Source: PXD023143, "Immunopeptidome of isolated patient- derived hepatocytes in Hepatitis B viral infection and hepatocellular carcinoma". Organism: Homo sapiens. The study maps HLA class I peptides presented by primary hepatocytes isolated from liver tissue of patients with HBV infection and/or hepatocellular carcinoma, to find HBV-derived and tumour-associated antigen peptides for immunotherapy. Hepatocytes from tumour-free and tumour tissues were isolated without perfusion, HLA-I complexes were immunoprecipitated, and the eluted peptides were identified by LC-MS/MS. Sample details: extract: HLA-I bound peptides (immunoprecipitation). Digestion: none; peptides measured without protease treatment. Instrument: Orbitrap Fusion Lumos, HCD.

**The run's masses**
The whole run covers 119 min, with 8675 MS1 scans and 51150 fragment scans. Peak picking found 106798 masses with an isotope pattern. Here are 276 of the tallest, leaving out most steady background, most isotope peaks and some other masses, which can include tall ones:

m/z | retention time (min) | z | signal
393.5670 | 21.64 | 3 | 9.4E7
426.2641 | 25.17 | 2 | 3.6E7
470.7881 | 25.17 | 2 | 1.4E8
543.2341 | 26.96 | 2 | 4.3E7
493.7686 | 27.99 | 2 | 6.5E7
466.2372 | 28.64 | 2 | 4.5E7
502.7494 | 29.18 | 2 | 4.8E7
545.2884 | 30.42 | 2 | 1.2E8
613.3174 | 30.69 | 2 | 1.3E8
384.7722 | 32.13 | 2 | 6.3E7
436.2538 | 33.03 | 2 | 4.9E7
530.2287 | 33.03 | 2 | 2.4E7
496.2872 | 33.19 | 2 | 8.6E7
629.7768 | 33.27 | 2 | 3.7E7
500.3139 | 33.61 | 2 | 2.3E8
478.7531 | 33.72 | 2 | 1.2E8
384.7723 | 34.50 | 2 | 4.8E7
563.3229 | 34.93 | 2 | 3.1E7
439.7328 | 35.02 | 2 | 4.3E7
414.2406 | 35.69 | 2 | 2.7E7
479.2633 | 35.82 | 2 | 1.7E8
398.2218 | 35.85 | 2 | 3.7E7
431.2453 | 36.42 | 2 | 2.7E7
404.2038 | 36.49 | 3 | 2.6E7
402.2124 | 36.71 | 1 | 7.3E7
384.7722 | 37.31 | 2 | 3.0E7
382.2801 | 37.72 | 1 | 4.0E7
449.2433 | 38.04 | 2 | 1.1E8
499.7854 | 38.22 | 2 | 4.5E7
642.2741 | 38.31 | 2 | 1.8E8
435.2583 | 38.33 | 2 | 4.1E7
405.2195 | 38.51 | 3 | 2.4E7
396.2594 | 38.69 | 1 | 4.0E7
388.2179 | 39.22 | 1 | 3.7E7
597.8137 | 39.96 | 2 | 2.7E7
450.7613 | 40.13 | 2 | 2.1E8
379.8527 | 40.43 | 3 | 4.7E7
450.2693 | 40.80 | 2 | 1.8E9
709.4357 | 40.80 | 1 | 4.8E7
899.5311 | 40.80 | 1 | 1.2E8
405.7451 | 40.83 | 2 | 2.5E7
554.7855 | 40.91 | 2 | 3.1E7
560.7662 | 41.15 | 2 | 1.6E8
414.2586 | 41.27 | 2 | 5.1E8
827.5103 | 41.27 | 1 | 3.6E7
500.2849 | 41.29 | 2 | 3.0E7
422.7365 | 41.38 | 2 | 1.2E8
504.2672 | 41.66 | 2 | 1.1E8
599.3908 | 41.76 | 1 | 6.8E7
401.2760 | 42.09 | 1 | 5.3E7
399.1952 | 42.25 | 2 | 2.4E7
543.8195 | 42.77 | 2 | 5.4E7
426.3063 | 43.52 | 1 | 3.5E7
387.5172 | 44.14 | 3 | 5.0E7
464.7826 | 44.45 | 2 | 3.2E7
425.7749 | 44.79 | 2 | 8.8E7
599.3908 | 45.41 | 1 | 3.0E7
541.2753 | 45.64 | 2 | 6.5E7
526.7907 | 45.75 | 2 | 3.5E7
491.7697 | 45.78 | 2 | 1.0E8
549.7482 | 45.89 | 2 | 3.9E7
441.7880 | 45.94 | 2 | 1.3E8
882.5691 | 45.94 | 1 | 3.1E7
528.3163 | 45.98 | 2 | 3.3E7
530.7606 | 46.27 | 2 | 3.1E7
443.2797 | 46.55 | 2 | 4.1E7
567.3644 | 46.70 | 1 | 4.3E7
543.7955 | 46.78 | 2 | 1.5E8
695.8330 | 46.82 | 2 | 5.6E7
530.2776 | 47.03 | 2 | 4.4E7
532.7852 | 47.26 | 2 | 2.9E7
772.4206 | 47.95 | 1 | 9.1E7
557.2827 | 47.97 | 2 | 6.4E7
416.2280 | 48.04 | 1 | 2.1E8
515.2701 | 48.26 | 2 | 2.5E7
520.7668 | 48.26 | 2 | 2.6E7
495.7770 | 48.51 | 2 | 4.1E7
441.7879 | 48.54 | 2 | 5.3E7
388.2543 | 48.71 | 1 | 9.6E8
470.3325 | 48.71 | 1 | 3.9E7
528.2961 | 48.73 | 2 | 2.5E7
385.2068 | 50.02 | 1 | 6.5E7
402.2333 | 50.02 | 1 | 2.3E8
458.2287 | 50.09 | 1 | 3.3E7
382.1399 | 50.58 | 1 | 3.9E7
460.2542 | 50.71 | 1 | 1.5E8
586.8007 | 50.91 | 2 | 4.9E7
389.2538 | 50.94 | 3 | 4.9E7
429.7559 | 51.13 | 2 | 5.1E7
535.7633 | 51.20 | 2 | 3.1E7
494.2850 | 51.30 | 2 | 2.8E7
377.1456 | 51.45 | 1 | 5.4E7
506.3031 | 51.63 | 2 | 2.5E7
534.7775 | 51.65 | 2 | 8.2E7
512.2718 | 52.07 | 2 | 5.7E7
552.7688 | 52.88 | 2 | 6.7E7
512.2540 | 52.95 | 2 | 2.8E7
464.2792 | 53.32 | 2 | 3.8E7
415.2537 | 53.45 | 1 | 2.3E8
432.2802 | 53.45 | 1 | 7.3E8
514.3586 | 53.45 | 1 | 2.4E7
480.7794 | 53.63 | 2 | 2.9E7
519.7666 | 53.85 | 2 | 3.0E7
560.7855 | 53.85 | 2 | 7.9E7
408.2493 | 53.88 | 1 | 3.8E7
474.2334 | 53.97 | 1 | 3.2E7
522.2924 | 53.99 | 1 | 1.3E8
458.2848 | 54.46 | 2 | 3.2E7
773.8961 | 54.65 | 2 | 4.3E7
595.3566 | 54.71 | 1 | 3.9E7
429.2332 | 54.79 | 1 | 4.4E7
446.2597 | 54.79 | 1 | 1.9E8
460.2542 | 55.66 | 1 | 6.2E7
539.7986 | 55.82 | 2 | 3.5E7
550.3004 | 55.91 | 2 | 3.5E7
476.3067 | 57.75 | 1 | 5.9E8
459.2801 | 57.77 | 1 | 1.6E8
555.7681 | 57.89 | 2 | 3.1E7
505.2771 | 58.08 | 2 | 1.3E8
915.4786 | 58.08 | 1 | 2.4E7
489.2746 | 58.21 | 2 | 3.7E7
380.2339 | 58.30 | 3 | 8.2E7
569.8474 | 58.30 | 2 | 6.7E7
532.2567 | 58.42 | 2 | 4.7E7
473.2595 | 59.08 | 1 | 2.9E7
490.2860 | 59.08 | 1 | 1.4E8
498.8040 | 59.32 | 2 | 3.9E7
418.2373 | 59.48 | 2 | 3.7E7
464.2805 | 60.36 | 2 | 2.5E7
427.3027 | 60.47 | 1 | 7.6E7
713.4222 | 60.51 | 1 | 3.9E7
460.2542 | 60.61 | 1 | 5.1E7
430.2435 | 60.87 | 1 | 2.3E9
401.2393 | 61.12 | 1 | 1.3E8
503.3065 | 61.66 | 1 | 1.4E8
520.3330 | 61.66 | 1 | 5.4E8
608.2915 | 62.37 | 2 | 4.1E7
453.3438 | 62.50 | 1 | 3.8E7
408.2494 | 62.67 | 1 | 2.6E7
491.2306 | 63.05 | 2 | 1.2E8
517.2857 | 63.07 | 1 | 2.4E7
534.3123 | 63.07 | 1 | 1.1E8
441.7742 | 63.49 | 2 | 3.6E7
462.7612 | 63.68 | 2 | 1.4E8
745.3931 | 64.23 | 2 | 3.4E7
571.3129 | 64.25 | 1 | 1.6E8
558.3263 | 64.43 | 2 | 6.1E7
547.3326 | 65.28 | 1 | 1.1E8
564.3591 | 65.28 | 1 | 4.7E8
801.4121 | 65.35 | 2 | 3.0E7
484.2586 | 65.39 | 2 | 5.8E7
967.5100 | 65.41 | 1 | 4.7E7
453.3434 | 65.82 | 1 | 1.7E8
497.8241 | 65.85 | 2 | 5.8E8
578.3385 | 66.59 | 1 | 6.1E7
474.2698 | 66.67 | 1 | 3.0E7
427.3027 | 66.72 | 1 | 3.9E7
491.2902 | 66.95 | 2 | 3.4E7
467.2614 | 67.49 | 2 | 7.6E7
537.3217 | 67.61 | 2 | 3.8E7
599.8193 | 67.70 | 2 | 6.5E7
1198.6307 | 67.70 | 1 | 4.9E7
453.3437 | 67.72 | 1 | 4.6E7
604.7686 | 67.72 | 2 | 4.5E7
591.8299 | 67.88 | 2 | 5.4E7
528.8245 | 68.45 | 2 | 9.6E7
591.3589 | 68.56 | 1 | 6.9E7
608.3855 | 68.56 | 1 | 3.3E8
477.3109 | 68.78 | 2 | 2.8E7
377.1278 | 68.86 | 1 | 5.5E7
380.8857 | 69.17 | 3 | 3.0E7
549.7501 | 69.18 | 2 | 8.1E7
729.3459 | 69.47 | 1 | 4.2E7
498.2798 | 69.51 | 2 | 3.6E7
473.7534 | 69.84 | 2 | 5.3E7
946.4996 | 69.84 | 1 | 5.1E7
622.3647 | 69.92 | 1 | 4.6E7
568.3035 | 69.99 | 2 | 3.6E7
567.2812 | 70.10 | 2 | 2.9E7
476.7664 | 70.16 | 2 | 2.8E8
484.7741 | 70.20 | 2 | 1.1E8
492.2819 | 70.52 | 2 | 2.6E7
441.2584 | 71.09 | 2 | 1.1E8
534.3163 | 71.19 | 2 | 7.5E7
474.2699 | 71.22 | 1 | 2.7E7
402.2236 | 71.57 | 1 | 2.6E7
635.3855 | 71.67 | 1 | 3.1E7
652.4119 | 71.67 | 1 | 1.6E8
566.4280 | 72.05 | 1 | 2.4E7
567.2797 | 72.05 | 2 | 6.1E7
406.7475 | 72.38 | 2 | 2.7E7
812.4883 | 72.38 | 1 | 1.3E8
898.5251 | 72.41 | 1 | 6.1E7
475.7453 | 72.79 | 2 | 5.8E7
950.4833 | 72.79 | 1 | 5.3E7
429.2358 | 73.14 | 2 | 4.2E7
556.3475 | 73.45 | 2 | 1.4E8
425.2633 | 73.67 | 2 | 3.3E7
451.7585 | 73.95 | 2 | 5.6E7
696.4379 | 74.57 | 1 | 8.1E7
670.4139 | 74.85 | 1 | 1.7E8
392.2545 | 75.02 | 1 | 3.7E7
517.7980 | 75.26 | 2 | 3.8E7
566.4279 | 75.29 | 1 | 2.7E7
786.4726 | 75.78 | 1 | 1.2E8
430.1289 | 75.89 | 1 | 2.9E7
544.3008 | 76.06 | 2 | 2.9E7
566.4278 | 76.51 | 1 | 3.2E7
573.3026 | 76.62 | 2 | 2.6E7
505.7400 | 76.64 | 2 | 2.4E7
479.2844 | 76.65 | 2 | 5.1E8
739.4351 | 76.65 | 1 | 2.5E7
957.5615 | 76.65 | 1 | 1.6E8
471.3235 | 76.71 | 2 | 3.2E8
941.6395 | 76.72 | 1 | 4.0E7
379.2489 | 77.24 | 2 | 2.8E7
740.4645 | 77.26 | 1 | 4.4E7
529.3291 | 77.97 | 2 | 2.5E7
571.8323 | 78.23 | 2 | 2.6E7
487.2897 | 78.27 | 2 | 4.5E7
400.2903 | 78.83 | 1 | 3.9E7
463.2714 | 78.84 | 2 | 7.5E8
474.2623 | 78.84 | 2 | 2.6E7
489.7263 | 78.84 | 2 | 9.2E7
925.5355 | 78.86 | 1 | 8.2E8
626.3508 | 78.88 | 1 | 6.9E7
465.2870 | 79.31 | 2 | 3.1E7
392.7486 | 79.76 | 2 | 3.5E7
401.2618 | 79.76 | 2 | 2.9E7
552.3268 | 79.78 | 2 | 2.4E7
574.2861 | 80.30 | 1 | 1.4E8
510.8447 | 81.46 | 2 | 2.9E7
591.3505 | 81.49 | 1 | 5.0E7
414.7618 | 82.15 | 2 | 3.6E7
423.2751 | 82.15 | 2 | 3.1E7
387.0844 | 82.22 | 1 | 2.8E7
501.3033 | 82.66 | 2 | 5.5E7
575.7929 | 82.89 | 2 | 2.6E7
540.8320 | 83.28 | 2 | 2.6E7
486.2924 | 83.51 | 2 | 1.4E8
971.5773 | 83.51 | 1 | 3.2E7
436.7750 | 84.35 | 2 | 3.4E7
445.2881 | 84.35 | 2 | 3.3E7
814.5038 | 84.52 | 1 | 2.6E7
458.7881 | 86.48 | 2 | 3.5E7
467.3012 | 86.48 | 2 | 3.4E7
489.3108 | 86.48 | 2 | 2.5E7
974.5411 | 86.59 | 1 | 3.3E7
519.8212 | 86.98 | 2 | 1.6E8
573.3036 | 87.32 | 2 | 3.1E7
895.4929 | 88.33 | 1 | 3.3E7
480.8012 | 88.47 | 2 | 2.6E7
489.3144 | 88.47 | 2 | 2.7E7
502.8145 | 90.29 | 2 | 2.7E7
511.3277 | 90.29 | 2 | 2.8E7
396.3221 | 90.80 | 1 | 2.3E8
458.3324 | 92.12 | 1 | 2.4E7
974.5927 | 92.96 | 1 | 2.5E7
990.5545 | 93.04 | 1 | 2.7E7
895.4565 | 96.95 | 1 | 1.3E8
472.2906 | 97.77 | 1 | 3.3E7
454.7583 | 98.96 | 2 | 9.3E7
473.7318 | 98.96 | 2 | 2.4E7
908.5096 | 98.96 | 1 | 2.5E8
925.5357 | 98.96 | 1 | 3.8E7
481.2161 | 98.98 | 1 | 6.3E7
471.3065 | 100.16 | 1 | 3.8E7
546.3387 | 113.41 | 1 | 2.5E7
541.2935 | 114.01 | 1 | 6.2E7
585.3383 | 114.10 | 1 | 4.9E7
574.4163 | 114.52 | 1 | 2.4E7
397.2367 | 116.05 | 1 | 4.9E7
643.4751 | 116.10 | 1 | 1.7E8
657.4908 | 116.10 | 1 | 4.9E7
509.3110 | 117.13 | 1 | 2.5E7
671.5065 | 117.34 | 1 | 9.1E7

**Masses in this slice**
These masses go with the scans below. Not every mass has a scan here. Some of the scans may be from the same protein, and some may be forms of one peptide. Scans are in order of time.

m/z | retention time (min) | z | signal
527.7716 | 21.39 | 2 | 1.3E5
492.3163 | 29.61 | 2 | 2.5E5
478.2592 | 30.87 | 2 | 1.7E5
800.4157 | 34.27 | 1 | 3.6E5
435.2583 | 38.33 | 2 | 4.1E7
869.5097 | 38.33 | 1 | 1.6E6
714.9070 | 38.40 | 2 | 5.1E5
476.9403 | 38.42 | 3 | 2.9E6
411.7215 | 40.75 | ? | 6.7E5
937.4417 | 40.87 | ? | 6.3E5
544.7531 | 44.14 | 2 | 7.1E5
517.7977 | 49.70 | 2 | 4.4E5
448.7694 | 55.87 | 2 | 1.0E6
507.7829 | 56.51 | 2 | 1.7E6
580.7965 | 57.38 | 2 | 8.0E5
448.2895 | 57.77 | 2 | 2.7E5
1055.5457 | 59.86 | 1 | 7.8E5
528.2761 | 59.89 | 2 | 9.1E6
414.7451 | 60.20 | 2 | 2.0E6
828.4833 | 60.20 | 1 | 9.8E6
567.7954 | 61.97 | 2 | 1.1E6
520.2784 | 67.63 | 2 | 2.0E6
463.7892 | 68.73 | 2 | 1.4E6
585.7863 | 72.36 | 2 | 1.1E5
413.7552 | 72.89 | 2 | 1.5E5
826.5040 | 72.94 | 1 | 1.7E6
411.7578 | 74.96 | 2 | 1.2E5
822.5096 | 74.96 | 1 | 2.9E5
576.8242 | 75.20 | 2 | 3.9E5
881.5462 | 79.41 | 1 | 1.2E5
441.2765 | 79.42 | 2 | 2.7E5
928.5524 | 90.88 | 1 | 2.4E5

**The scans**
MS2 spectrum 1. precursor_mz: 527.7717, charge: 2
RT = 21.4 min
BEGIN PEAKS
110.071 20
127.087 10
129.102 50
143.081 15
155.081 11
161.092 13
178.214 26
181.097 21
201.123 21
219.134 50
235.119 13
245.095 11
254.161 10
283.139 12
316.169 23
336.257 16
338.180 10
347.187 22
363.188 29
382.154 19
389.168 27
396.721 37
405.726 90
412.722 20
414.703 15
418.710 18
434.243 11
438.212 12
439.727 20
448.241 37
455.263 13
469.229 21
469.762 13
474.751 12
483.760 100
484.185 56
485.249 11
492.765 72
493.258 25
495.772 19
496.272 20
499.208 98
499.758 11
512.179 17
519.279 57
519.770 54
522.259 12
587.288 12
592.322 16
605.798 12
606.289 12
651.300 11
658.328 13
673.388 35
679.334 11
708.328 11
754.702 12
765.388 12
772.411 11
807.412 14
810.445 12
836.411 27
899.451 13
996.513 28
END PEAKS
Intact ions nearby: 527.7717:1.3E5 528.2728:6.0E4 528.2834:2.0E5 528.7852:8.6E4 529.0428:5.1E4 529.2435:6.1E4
Fragment ions: 110.07 is imm(H), 181.10 is b(2)-64, 201.12 is y(2)-18, 219.13 is y(2), 245.10 is b(2), 382.15 is b(3), 396.72 is y(8)-18^2, 405.73 is y(8)^2, 418.71 is b(8)^2, 455.26 is int(PATGK), 469.23 is b(9)^2, 495.77 is p-64^2, 496.27 is p-64^2 iso1, 651.30 is b(6), 673.39 is y(7), 772.41 is b(8)-64, 810.45 is y(8), 836.41 is b(8)
Match: M(ox)PHPATGKTV
Probability: 85%

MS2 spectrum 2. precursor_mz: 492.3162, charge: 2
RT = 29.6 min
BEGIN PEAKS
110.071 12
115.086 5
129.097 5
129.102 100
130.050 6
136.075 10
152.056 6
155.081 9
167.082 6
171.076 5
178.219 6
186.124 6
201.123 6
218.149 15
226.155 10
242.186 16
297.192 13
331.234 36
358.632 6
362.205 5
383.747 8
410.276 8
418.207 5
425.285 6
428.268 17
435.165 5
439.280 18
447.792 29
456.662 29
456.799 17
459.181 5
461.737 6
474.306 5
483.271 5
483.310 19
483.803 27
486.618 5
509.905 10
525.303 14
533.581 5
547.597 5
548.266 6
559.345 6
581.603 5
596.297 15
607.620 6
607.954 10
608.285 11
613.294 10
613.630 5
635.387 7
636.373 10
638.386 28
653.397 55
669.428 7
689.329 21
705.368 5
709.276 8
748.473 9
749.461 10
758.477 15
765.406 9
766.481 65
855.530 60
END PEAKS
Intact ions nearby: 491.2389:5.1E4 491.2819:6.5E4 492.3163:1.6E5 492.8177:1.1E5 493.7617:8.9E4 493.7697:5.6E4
Fragment ions: 201.12 is y(2)-17, 218.15 is y(2), 226.16 is b(2), 242.19 is int(KI), 297.19 is b(3), 331.23 is y(3), 383.75 is b(7)^2, 410.28 is int(PAKI), 425.29 is b(4), 428.27 is y(8)^2, 439.28 is b(8)-17^2, 447.79 is b(8)^2, 483.31 is p-18^2, 483.80 is p-17^2, 525.30 is int(PAKID), 559.35 is y(5), 635.39 is b(6)-18, 636.37 is b(6)-17, 638.39 is int(PAKIDL), 653.40 is b(6), 669.43 is y(6)-18, 748.47 is b(7)-18, 749.46 is b(7)-17, 758.48 is y(7), 766.48 is b(7), 855.53 is y(8)
Match: KPAKIDLKA
Probability: 50%
Runners-up: KPAKLDLKA (50%)

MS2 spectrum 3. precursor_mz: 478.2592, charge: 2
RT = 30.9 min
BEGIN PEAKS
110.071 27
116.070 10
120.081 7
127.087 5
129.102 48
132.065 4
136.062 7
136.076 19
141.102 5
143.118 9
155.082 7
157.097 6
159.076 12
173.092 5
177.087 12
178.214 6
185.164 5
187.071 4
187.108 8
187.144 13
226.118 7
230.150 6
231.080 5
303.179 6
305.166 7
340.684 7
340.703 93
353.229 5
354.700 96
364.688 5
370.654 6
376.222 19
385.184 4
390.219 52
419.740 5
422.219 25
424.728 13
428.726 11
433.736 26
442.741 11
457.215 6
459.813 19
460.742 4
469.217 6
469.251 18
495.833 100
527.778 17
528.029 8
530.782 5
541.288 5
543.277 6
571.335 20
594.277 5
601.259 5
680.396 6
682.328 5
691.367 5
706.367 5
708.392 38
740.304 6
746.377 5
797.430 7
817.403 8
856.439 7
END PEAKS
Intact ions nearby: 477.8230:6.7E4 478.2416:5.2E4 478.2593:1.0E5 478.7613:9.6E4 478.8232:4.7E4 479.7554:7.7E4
Fragment ions: 110.07 is imm(H), 120.08 is imm(F), 159.08 is y(2)-18, 177.09 is y(2), 353.23 is b(3), 354.70 is b(6)^2, 385.18 is y(4), 390.22 is b(7)^2, 424.73 is b(8)-18^2, 428.73 is y(8)^2, 433.74 is b(8)^2, 469.25 is p-18^2, 571.34 is b(5), 680.40 is a(6), 691.37 is b(6)-17, 708.39 is b(6), 856.44 is y(8)
Match: VPRAFHASA
Probability: 99%

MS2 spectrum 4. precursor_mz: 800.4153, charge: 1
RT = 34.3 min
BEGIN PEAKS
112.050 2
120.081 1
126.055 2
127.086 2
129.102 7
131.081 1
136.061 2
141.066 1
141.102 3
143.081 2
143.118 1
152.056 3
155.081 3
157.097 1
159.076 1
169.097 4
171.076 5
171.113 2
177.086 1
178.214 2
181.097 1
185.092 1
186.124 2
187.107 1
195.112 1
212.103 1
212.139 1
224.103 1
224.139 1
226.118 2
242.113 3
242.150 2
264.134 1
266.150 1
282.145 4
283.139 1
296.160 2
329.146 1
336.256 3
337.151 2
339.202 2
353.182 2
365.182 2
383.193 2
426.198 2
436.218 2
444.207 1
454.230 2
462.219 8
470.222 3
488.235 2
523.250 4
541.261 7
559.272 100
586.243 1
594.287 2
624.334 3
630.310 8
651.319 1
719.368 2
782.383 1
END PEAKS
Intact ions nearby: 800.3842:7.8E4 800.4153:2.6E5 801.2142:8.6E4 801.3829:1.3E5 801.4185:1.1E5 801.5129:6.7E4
Fragment ions: 141.10 is int(AP-28), 143.12 is a(2), 157.10 is int(PS-28), 159.08 is y(2)-18, 169.10 is int(AP), 171.11 is b(2), 177.09 is y(2), 185.09 is int(PS), 195.11 is int(PP), 242.15 is b(3), 264.13 is int(PPS-18), 266.15 is int(APP), 282.15 is int(PPS), 339.20 is b(4), 353.18 is int(APPS), 383.19 is int(PPST), 444.21 is y(5)-18, 462.22 is y(5), 470.22 is int(PPSTS), 541.26 is y(6)-18, 559.27 is y(6), 624.33 is b(7), 630.31 is y(7)
Match: AVAPPSTSA
Probability: 99%

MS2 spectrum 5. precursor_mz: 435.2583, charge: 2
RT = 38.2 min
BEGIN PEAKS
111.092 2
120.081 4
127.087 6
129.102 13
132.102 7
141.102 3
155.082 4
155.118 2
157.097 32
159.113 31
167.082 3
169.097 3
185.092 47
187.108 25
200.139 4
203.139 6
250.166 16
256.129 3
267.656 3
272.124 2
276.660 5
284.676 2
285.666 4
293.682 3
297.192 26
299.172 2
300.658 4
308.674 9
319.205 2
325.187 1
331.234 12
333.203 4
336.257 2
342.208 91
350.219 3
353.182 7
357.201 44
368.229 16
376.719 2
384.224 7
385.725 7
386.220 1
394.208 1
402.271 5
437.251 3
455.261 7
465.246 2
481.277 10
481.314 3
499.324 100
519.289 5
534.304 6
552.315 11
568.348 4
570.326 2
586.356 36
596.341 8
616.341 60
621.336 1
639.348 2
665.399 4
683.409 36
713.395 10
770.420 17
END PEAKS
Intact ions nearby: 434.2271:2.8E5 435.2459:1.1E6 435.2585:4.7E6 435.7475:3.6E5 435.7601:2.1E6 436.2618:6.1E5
Fragment ions: 132.10 is y(1), 157.10 is int(SP-28), 159.11 is a(2), 167.08 is int(SP-18), 169.10 is b(2)-18, 185.09 is int(SP), 187.11 is b(2), 200.14 is int(AK), 203.14 is y(2), 250.17 is y(5)^2, 256.13 is int(SPA), 272.12 is int(SPS), 284.68 is y(6)-18^2, 293.68 is y(6)^2, 297.19 is int(PAK), 325.19 is b(7)-18^2, 331.23 is y(3), 333.20 is y(7)-18^2, 342.21 is y(7)^2, 353.18 is b(4)-18, 368.23 is int(PAKA), 376.72 is y(8)-18^2, 384.22 is int(SPAK), 385.73 is y(8)^2, 402.27 is y(4), 481.28 is int(PSPAK), 499.32 is y(5), 552.32 is int(PSPAKA), 568.35 is y(6)-18, 586.36 is y(6), 665.40 is y(7)-18, 683.41 is y(7)
Match: VSPSPAKAL
Probability: 99%

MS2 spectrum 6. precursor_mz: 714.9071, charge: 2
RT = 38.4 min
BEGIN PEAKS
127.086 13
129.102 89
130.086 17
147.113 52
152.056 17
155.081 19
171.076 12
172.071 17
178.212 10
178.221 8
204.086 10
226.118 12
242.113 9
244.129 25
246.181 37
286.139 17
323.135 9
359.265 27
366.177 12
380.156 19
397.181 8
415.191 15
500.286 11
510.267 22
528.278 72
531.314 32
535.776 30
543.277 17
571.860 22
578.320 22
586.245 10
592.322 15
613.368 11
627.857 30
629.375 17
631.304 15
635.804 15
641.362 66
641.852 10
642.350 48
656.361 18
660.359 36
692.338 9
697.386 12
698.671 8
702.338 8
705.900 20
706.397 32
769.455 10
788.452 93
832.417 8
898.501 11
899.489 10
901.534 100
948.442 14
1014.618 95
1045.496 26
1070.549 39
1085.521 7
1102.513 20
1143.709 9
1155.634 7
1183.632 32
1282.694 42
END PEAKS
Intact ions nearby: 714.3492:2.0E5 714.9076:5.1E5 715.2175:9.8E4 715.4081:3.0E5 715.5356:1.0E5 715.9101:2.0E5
Fragment ions: 129.10 is y(1)-18, 130.09 is y(1)-17, 147.11 is y(1), 172.07 is b(2), 244.13 is int(DK), 246.18 is y(2), 286.14 is int(GDI), 359.27 is y(3), 397.18 is b(4)-18, 415.19 is b(4), 500.29 is a(5), 510.27 is b(5)-18, 528.28 is b(5), 531.31 is y(5), 535.78 is b(10)^2, 571.86 is y(10)^2, 592.32 is b(11)^2, 613.37 is a(6), 629.38 is y(11)^2, 641.36 is b(6), 641.85 is b(12)^2, 642.35 is y(6)-18, 660.36 is y(6), 705.90 is p-18^2, 706.40 is p-17^2, 769.46 is b(7), 788.45 is y(7), 898.50 is b(8), 901.53 is y(8), 1014.62 is y(9), 1070.55 is b(10), 1155.63 is a(11), 1183.63 is b(11), 1282.69 is b(12)
Match: GNDKLIKEGDIVK
Probability: 99%

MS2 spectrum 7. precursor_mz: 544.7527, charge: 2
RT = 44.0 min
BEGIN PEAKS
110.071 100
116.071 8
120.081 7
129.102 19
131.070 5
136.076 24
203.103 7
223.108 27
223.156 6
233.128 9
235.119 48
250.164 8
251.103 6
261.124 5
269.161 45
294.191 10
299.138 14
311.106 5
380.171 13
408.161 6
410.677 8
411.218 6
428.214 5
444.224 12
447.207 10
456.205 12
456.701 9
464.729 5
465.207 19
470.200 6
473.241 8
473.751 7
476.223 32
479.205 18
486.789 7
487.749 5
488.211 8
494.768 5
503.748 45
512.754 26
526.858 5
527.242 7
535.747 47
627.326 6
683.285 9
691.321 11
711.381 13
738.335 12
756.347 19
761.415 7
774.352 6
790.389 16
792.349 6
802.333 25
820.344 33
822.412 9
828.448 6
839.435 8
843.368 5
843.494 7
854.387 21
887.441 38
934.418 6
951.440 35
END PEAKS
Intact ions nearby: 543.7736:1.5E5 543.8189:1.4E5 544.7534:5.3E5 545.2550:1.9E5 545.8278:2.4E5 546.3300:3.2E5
Fragment ions: 110.07 is imm(H), 120.08 is imm(F), 136.08 is imm(Y), 233.13 is int(PY-28), 235.12 is b(2), 261.12 is int(PY), 269.16 is y(2), 311.11 is int(YM(ox)), 380.17 is b(3)-18, 408.16 is int(PYM(ox)), 410.68 is b(6)^2, 444.22 is y(7)-64^2, 470.20 is b(7)-18^2, 476.22 is y(7)^2, 479.21 is b(7)^2, 512.75 is p-64^2, 535.75 is p-18^2, 627.33 is y(5)-64, 683.29 is int(PYM(ox)FQ), 691.32 is y(5), 756.35 is b(6)-64, 790.39 is y(6)-64, 792.35 is a(6), 802.33 is b(6)-18, 820.34 is b(6), 854.39 is y(6), 887.44 is y(7)-64, 934.42 is y(7)-17, 951.44 is y(7)
Match: HPYM(ox)FQHI
Probability: 99%

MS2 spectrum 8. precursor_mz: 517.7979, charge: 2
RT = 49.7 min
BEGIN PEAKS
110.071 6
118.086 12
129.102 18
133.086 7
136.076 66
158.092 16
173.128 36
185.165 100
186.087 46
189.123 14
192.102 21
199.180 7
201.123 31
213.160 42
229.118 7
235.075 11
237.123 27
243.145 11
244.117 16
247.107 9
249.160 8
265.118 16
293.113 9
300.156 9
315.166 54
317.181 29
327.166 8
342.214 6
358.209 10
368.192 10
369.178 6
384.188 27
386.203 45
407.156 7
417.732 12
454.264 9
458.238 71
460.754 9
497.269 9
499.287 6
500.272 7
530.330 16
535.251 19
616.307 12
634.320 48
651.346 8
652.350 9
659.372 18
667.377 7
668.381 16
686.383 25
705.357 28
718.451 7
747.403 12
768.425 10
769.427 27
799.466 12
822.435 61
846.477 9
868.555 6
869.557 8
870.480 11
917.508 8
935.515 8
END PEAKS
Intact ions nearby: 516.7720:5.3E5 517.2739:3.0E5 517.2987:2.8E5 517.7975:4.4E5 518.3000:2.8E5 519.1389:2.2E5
Fragment ions: 118.09 is y(1), 136.08 is imm(Y), 185.17 is a(2), 189.12 is y(2), 213.16 is b(2), 342.21 is int(NKV), 358.21 is b(3)-18, 407.16 is int(YEN), 530.33 is y(5), 535.25 is int(YENK), 659.37 is y(6), 747.40 is b(6), 822.44 is y(7), 846.48 is b(7), 917.51 is b(8), 935.52 is y(8)
Match: VLYENKVAV
Probability: 99%

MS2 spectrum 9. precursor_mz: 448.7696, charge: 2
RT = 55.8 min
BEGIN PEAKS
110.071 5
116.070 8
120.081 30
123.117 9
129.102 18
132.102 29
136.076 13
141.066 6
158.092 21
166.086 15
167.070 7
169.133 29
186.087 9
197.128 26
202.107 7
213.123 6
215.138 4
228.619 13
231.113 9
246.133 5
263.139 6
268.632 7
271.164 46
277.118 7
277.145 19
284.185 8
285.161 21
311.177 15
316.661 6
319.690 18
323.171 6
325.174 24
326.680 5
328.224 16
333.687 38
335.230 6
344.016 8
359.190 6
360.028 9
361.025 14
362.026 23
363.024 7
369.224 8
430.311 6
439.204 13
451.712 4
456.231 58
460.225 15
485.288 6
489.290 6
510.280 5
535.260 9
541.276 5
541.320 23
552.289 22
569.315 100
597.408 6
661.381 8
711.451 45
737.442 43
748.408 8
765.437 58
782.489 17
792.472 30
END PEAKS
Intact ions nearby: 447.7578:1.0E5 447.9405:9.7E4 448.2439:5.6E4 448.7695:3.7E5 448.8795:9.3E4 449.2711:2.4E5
Fragment ions: 132.10 is y(1), 158.09 is a(2), 169.13 is int(PV-28), 186.09 is b(2), 197.13 is int(PV), 228.62 is b(4)^2, 285.16 is b(5)^2, 325.17 is b(6)-17^2, 328.22 is y(3), 333.69 is b(6)^2, 439.20 is b(4)-17, 456.23 is b(4), 541.32 is a(5), 552.29 is b(5)-17, 569.32 is b(5), 597.41 is y(5), 711.45 is y(6), 737.44 is a(7), 748.41 is b(7)-17, 765.44 is b(7), 782.49 is y(7)
Match: NANRIPVI
Probability: 99%

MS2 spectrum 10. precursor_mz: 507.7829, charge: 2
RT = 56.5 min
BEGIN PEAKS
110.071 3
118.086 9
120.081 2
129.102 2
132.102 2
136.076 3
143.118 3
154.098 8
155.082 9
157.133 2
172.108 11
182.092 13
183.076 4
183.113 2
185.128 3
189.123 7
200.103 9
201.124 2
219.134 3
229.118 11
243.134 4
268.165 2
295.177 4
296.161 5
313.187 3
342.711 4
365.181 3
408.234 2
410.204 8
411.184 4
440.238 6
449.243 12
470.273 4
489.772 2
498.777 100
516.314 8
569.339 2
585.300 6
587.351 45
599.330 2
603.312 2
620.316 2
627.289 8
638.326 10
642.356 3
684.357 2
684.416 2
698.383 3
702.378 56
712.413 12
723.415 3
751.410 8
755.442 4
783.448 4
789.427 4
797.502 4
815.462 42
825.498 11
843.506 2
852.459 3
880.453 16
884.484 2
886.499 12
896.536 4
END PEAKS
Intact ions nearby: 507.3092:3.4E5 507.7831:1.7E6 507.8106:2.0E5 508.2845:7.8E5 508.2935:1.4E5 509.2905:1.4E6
Fragment ions: 118.09 is y(1), 157.13 is int(AL-28), 172.11 is a(2), 182.09 is b(2)-18, 183.08 is b(2)-17, 185.13 is int(AL), 200.10 is b(2), 229.12 is y(2)-18, 243.13 is int(LE), 295.18 is b(3)-18, 296.16 is b(3)-17, 313.19 is b(3), 408.23 is y(7)^2, 410.20 is b(4)-18, 411.18 is b(4)-17, 440.24 is b(8)-18^2, 449.24 is b(8)^2, 470.27 is int(ARLE), 498.78 is p-18^2, 516.31 is y(4), 569.34 is y(5)-18, 587.35 is y(5), 638.33 is b(6)-17, 702.38 is y(6), 751.41 is b(7)-17, 815.46 is y(7), 880.45 is b(8)-17, 886.50 is y(8)
Match: QALDARLEV
Probability: 99%

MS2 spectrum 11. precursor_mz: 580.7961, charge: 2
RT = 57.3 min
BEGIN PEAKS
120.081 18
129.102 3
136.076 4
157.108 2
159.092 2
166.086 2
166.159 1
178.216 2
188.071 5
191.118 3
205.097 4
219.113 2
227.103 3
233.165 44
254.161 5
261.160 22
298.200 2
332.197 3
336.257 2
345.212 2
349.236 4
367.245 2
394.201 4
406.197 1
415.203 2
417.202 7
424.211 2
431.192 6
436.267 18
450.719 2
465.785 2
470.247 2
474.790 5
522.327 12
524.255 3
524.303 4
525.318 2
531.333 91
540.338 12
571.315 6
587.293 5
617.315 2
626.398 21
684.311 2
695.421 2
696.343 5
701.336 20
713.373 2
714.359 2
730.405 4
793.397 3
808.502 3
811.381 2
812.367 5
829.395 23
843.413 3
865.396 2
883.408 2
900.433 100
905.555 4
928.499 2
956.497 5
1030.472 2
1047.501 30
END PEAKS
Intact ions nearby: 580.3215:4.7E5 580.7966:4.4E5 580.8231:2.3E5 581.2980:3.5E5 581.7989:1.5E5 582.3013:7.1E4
Fragment ions: 120.08 is imm(F), 159.09 is imm(W), 191.12 is int(FA-28), 205.10 is y(1), 219.11 is int(FA), 227.10 is int(PE), 233.17 is a(2), 254.16 is int(RP), 261.16 is b(2), 332.20 is b(3), 406.20 is y(6)-18^2, 415.20 is y(6)^2, 431.19 is y(3), 450.72 is y(7)^2, 470.25 is int(AQNR), 524.26 is y(8)^2, 587.29 is y(4), 684.31 is y(5)-17, 701.34 is y(5), 713.37 is b(6)-17, 730.41 is b(6), 811.38 is y(6)-18, 812.37 is y(6)-17, 829.40 is y(6), 883.41 is y(7)-17, 900.43 is y(7), 928.50 is a(8), 956.50 is b(8), 1030.47 is y(8)-17, 1047.50 is y(8)
Match: IFAQNRPEW
Probability: 99%

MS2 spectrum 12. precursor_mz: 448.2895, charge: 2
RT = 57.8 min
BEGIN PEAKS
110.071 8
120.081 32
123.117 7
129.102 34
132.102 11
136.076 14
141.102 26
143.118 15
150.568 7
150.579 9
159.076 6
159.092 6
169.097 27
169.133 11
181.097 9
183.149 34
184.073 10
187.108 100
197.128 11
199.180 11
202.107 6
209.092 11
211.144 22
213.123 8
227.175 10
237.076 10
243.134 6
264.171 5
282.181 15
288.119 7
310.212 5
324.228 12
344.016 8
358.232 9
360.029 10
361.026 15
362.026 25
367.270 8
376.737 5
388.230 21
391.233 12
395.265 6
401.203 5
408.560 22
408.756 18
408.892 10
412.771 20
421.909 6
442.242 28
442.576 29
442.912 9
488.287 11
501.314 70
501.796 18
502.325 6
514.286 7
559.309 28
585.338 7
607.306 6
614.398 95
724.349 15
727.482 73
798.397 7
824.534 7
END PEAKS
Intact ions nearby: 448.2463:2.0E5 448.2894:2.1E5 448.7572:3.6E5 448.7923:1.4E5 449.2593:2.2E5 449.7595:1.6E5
Fragment ions: 141.10 is a(2), 169.10 is b(2), 264.17 is b(3)-18, 282.18 is b(3), 324.23 is int(PLL), 367.27 is a(4), 388.23 is y(4), 395.27 is b(4), 412.77 is y(8)^2, 501.31 is y(5), 614.40 is y(6), 727.48 is y(7), 824.53 is y(8)
Match: APLLLARAA
Probability: 99%

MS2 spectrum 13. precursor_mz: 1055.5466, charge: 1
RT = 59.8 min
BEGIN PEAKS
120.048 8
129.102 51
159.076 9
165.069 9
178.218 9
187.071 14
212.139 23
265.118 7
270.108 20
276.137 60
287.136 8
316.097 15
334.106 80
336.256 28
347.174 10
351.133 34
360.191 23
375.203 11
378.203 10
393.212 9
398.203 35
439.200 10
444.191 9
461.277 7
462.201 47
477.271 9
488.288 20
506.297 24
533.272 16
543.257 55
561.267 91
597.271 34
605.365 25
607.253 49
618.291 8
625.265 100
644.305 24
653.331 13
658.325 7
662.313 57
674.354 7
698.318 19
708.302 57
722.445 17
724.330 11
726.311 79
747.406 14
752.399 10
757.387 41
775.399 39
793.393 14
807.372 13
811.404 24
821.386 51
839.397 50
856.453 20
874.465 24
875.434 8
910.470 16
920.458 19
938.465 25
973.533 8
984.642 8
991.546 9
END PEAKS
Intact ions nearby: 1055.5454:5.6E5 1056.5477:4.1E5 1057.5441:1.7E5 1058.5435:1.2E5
Fragment ions: 159.08 is a(2), 187.07 is b(2), 270.11 is b(3)-64, 334.11 is b(3), 347.17 is int(AM(ox)K), 360.19 is int(YTI-18), 375.20 is int(KYT-18), 378.20 is int(YTI), 393.21 is int(KYT), 398.20 is b(4)-64, 439.20 is int(M(ox)KY), 444.19 is b(4)-18, 462.20 is b(4), 477.27 is int(YTIV), 506.30 is int(KYTI), 561.27 is b(5)-64, 597.27 is a(5), 607.25 is b(5)-18, 625.27 is b(5), 662.31 is b(6)-64, 698.32 is a(6), 708.30 is b(6)-18, 722.45 is y(6), 726.31 is b(6), 775.40 is b(7)-64, 811.40 is a(7), 821.39 is b(7)-18, 839.40 is b(7), 874.47 is b(8)-64, 910.47 is a(8), 920.46 is b(8)-18, 938.47 is b(8), 991.55 is p-64
Match: DAM(ox)KYTIVV
Probability: 99%

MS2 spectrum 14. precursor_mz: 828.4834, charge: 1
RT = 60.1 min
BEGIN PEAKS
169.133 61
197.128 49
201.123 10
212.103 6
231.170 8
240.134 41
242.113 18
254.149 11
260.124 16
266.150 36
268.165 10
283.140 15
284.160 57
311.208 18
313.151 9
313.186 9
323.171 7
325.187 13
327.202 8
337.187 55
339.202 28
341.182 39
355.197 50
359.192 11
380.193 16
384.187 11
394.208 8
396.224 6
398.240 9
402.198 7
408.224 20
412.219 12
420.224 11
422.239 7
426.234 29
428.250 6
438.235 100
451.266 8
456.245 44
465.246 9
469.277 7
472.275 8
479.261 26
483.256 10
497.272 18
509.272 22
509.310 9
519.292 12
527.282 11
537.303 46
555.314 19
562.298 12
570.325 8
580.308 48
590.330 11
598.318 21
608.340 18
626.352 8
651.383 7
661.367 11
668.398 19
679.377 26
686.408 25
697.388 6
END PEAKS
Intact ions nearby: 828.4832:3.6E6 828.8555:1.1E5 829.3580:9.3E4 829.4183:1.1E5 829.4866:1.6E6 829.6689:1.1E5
Fragment ions: 231.17 is y(2), 240.13 is b(3), 242.11 is int(SAT-18), 260.12 is int(SAT), 266.15 is int(PVS-18), 268.17 is int(APV), 284.16 is int(PVS), 311.21 is a(4), 339.20 is b(4), 355.20 is int(APVS), 359.19 is int(VSAT), 398.24 is a(5), 408.22 is b(5)-18, 426.23 is b(5), 456.25 is int(PVSAT), 469.28 is a(6), 472.28 is y(5)-18, 479.26 is b(6)-18, 497.27 is b(6), 555.31 is int(PVSATV), 570.33 is a(7), 580.31 is b(7)-18, 598.32 is b(7), 668.40 is y(7)-18, 679.38 is b(8)-18, 686.41 is y(7), 697.39 is b(8)
Match: AAPVSATVL
Probability: 99%

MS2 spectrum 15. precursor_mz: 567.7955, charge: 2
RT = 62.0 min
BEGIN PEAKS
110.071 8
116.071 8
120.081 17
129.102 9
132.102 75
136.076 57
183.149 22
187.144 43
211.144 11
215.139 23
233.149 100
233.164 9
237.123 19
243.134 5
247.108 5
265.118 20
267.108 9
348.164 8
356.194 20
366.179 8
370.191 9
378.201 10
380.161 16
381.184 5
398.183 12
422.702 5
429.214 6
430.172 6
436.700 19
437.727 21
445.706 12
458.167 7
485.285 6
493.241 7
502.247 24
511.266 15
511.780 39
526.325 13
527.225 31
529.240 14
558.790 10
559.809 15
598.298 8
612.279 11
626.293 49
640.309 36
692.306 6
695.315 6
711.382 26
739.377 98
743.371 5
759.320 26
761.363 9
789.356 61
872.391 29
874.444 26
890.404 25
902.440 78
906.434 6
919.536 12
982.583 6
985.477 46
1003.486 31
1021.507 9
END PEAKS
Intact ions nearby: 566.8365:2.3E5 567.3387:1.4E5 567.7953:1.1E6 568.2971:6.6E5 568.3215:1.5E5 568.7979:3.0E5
Fragment ions: 110.07 is imm(H), 132.10 is y(1), 136.08 is imm(Y), 183.15 is a(2), 211.14 is b(2), 215.14 is y(2)-18, 233.15 is y(2), 237.12 is int(YT-28), 247.11 is int(YT-18), 265.12 is int(YT), 267.11 is int(HE), 348.16 is int(HEV-18), 356.19 is b(3)-18, 366.18 is int(HEV), 370.19 is b(6)^2, 378.20 is y(3)-18, 398.18 is int(PYH), 430.17 is int(YHE), 493.24 is b(8)-18^2, 502.25 is b(8)^2, 511.27 is b(4), 527.23 is int(PYHE), 529.24 is int(YHEV), 558.79 is p-18^2, 626.29 is int(PYHEV), 640.31 is b(5), 711.38 is a(6), 739.38 is b(6), 743.37 is y(6)-18, 789.36 is int(PYHEVY), 874.44 is a(7), 902.44 is b(7), 906.43 is y(7)-18, 985.48 is b(8)-18, 1003.49 is b(8), 1021.51 is y(8)
Match: LPYHEVYTI
Probability: 99%

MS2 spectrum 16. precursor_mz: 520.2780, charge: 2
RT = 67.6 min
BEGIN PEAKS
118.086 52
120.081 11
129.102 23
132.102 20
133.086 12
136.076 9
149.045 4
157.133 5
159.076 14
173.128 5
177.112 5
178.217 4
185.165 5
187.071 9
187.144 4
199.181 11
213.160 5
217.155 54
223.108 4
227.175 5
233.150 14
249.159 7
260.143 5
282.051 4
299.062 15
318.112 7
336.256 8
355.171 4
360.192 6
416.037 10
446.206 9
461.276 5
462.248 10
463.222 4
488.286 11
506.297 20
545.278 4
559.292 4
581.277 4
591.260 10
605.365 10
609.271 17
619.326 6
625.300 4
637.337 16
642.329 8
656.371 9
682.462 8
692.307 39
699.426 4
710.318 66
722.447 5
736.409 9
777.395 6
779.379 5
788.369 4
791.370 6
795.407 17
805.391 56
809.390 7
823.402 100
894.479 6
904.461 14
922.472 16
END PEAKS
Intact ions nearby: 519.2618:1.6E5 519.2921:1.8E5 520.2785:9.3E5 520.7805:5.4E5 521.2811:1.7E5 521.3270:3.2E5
Compared with scan 13, this peptide measures about 16.00 Da lighter. Recurring here: scan 13's b(2) and y(6). Moved by the same mass: scan 13's b(3) to 318.11, b(4) to 446.21, b(5) to 609.27, b(6) to 710.32, b(7) to 823.40.
Fragment ions: 118.09 is y(1), 136.08 is imm(Y), 159.08 is a(2), 185.17 is int(IV-28), 187.07 is b(2), 213.16 is int(IV), 217.16 is y(2), 260.14 is int(MK), 318.11 is b(3), 446.21 is b(4), 506.30 is int(KYTI), 581.28 is a(5), 591.26 is b(5)-18, 609.27 is b(5), 692.31 is b(6)-18, 710.32 is b(6), 722.45 is y(6), 795.41 is a(7), 805.39 is b(7)-18, 823.40 is b(7), 894.48 is a(8), 904.46 is b(8)-18, 922.47 is b(8)
Match: DAMKYTIVV
Probability: 99%

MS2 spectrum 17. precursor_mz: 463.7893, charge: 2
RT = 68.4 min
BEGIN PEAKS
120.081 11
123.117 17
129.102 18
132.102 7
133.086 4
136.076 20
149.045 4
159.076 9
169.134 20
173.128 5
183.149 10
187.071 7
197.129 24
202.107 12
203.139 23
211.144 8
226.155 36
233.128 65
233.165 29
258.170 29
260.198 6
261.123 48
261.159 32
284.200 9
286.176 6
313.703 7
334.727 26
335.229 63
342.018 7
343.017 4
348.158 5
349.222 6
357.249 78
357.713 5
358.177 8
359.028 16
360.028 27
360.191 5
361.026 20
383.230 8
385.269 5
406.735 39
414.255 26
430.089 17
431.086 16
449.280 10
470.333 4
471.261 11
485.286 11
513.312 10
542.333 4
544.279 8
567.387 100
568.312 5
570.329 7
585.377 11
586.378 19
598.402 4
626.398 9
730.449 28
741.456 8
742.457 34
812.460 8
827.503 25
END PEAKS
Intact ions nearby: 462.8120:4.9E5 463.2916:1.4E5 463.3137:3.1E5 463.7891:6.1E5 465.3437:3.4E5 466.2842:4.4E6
Fragment ions: 132.10 is y(1), 136.08 is imm(Y), 169.13 is a(2), 197.13 is b(2), 260.20 is y(2), 284.20 is y(5)^2, 357.25 is y(3), 358.18 is int(PYP), 360.19 is b(3), 414.26 is y(7)^2, 470.33 is y(4), 471.26 is int(PYPL), 542.33 is a(5), 567.39 is y(5), 568.31 is int(PYPLP), 570.33 is b(5), 730.45 is y(6), 827.50 is y(7)
Match: VPYPLPKI
Probability: 99%

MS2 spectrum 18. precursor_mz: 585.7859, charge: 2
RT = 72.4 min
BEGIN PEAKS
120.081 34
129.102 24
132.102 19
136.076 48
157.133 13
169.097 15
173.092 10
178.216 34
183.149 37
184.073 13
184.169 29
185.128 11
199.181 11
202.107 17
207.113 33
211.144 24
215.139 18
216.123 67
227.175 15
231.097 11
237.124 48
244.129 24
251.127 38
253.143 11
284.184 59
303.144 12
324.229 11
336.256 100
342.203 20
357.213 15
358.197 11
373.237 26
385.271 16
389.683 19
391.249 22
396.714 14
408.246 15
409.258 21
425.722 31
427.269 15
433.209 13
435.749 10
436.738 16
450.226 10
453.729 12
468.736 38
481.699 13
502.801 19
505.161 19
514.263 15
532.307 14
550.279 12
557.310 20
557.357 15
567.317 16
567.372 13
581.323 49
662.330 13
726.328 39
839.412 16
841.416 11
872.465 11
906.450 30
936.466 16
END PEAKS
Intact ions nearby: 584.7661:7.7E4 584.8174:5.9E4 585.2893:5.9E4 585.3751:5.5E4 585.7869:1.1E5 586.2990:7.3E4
Fragment ions: 120.08 is imm(F), 136.08 is imm(Y), 207.11 is a(2), 303.14 is y(2), 436.74 is y(7)-64^2, 468.74 is y(7)^2, 662.33 is y(5)-64, 726.33 is y(5), 839.41 is y(6), 872.47 is y(7)-64, 936.47 is y(7)
Match: AYPILYM(ox)HF
Probability: 98%

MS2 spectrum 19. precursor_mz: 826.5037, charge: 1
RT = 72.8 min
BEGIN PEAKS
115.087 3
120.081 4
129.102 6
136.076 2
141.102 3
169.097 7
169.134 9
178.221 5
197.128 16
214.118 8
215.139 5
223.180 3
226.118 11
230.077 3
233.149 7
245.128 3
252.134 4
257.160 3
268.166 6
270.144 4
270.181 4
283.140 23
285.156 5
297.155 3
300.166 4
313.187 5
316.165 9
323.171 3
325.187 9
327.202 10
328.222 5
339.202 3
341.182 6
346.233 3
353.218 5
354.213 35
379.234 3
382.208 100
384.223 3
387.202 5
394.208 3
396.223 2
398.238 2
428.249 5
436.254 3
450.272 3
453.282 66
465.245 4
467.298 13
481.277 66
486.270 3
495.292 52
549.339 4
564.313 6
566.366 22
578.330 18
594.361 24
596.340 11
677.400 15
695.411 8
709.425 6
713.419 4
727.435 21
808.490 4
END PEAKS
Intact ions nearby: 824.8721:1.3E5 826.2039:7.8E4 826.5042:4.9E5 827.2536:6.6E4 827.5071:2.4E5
Fragment ions: 141.10 is int(PA-28), 169.10 is int(PA), 169.13 is a(2), 197.13 is b(2), 214.12 is int(GGV), 215.14 is y(2)-18, 226.12 is int(PAG), 233.15 is y(2), 268.17 is b(3), 270.18 is int(GVL), 283.14 is int(PAGG), 285.16 is int(AGGV), 325.19 is b(4), 327.20 is int(GGVL), 328.22 is y(3)-18, 346.23 is y(3), 354.21 is a(5), 382.21 is b(5), 453.28 is a(6), 481.28 is b(6), 495.29 is int(PAGGVL), 566.37 is a(7), 594.36 is b(7), 677.40 is b(8)-18, 695.41 is b(8), 709.43 is y(8)-18, 727.44 is y(8), 808.49 is p-18
Match: VPAGGVLTI
Probability: 99%

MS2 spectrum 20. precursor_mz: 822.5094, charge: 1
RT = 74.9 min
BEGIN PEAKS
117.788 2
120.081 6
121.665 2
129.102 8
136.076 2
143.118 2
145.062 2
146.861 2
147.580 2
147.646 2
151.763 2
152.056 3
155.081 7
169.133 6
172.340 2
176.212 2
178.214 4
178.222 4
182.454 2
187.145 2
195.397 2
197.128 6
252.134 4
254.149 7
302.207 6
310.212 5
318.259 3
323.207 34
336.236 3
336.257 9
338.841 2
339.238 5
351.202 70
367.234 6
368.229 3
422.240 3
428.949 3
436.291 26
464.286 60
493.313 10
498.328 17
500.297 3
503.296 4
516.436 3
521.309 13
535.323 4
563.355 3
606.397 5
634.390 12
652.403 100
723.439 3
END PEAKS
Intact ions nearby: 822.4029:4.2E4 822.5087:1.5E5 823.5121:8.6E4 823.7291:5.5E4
Fragment ions: 143.12 is a(2), 252.13 is int(PGP), 254.15 is int(GPV), 302.21 is y(3), 310.21 is int(PVI), 351.20 is int(PGPV), 367.23 is int(GPVI), 422.24 is b(5), 464.29 is int(PGPVI), 493.31 is a(6), 498.33 is y(5), 503.30 is b(6)-18, 521.31 is b(6), 606.40 is a(7), 634.39 is b(7), 652.40 is y(7), 723.44 is y(8)
Match: VAPGPVIGL
Probability: 99%

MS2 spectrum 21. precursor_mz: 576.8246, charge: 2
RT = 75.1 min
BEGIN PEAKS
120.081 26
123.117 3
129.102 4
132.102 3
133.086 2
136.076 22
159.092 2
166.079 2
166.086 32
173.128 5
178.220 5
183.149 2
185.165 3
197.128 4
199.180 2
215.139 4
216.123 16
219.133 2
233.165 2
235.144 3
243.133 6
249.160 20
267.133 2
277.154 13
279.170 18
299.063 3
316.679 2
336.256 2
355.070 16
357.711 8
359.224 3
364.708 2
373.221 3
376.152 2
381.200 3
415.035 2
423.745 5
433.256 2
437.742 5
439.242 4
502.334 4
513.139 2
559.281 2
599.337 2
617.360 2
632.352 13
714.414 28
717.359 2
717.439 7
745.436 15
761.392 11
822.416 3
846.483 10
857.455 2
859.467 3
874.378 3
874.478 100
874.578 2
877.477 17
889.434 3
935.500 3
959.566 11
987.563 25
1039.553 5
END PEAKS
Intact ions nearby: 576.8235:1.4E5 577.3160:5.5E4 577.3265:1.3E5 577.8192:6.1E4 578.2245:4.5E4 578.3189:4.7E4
Fragment ions: 120.08 is imm(F), 136.08 is imm(Y), 166.09 is y(1), 215.14 is int(LE-28), 243.13 is int(LE), 249.16 is a(2), 277.15 is b(2), 279.17 is y(2), 316.68 is b(5)^2, 364.71 is b(6)-17^2, 373.22 is b(6)^2, 433.26 is b(3), 437.74 is b(7)^2, 632.35 is b(5), 717.44 is a(6), 745.44 is b(6), 846.48 is a(7), 857.46 is b(7)-17, 859.47 is y(7)-17, 874.48 is b(7), 959.57 is a(8), 987.56 is b(8), 1039.55 is y(8)
Match: IYRAQLELF
Probability: 99%
Likely also present: YLYPDITRL, charge 2, m/z 577.32; its peaks: 132.10 is y(1), 502.33 is y(4), 617.36 is y(5), 714.41 is y(6), 877.48 is y(7)

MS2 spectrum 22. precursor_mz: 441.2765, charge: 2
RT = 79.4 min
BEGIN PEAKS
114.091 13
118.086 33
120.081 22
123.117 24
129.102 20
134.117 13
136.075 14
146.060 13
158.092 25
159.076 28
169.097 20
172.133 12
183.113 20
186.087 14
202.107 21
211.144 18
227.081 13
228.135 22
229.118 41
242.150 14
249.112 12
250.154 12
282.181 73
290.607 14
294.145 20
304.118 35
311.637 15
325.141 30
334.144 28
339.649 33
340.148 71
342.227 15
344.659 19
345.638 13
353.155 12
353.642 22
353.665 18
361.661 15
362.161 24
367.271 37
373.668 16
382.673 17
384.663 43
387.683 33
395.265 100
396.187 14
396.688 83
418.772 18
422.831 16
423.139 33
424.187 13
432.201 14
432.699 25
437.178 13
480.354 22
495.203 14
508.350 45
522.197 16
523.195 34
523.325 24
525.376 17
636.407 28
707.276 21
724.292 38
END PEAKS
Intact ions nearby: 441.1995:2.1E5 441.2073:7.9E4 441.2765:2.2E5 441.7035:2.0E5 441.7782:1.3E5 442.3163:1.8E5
Fragment ions: 118.09 is y(1), 211.14 is b(2), 228.14 is y(2)-18, 229.12 is y(2)-17, 282.18 is b(3), 367.27 is a(4), 395.27 is b(4), 480.35 is a(5), 508.35 is b(5), 523.33 is int(PAILQ), 636.41 is b(6)
Match: LPAILQQV
Probability: 99%

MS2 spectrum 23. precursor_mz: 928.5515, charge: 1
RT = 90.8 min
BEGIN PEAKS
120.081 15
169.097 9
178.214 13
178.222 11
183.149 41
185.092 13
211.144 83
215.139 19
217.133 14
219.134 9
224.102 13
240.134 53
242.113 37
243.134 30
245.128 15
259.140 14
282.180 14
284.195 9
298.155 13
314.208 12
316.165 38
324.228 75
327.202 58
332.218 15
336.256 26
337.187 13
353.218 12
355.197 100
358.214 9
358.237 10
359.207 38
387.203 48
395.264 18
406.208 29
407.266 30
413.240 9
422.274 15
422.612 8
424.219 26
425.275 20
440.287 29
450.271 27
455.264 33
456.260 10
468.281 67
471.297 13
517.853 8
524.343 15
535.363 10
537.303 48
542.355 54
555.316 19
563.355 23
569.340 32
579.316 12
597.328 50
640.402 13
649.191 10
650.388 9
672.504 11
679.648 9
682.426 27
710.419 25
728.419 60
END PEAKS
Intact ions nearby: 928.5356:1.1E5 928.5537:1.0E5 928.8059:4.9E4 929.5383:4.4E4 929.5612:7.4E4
Fragment ions: 120.08 is imm(F), 217.13 is a(2), 219.13 is y(2), 245.13 is b(2), 314.21 is y(3)-18, 316.17 is b(3), 332.22 is y(3), 359.21 is a(4), 387.20 is b(4), 524.34 is y(5)-18, 542.36 is y(5), 682.43 is a(7), 710.42 is b(7)
Match: FPAAPLLTV
Probability: 99%

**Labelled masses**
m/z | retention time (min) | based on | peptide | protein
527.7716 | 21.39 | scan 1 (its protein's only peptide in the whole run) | M(ox)PHPATGKTV | TCOF1 (rests on one peptide)
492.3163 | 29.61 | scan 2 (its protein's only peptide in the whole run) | KPAKIDLKA (I or L uncertain) | CREBL2 (or a close relative) (rests on one peptide)
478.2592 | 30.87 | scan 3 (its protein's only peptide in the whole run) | VPRAFHASA | COQ9 (rests on one peptide)
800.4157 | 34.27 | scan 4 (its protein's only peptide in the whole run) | AVAPPSTSA | SYVN1 (rests on one peptide)
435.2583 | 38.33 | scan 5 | VSPSPAKAL | RDH16
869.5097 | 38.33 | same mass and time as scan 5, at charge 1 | VSPSPAKAL | RDH16
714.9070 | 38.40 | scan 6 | GNDKLIKEGDIVK | ATP5F1A
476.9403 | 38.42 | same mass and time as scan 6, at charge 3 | GNDKLIKEGDIVK | ATP5F1A
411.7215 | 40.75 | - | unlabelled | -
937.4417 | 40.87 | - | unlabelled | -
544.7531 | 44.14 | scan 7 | HPYM(ox)FQHI | SMARCA2 (or a close relative)
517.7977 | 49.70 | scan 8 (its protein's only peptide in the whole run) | VLYENKVAV | MIOS (rests on one peptide)
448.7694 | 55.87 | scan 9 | NANRIPVI | BIRC6
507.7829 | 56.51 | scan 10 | QALDARLEV | BIRC6
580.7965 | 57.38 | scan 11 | IFAQNRPEW | ACSL1 (or a close relative)
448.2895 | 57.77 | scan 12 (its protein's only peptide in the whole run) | APLLLARAA | ACP3 (rests on one peptide)
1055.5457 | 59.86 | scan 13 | DAM(ox)KYTIVV | ATP5F1A
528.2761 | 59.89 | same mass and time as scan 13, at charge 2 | DAM(ox)KYTIVV | ATP5F1A
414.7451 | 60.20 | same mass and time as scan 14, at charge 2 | AAPVSATVL | ACSL1
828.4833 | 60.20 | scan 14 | AAPVSATVL | ACSL1
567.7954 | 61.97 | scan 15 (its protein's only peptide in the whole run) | LPYHEVYTI | MRC2 (rests on one peptide)
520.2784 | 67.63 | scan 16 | DAMKYTIVV | ATP5F1A
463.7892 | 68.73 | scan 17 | VPYPLPKI | NPEPPSL1 (or a close relative)
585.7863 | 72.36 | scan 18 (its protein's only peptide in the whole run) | AYPILYM(ox)HF | KIAA1586 (rests on one peptide)
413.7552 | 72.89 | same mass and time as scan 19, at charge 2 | VPAGGVLTI | SLC1A4
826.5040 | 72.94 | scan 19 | VPAGGVLTI | SLC1A4
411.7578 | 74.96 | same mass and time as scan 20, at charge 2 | VAPGPVIGL | SCAF4
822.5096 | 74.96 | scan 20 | VAPGPVIGL | SCAF4
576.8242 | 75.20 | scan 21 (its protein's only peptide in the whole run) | IYRAQLELF | HYCC2 (rests on one peptide)
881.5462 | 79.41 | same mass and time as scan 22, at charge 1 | LPAILQQV | TMEM259
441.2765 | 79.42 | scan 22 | LPAILQQV | TMEM259
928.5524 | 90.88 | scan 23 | FPAAPLLTV | TMEM259

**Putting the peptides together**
- Scans 6, 13 and 16: 2 peptides of ATP synthase F(1) complex subunit alpha, mitochondrial (ATP5F1A, P25705). These scans cover residues 120-132 and 267-275 of its 553 residues.
- Scans 9 and 10: 2 peptides of Dual E2 ubiquitin-conjugating enzyme/E3 ubiquitin-protein ligase BIRC6 (BIRC6, Q9NR09). These scans cover residues 2565-2573 and 2687-2694 of its 4857 residues.
- Scans 11 and 14: 2 peptides of Long-chain-fatty-acid--CoA ligase 1 (ACSL1, P33121). These scans cover residues 152-160 and 435-443 of its 698 residues. 1 of the peptides could also come from a close relative.
- Scans 22 and 23: 2 peptides of Membralin (TMEM259, Q4ZIN3). These scans cover residues 348-356 and 451-458 of its 620 residues.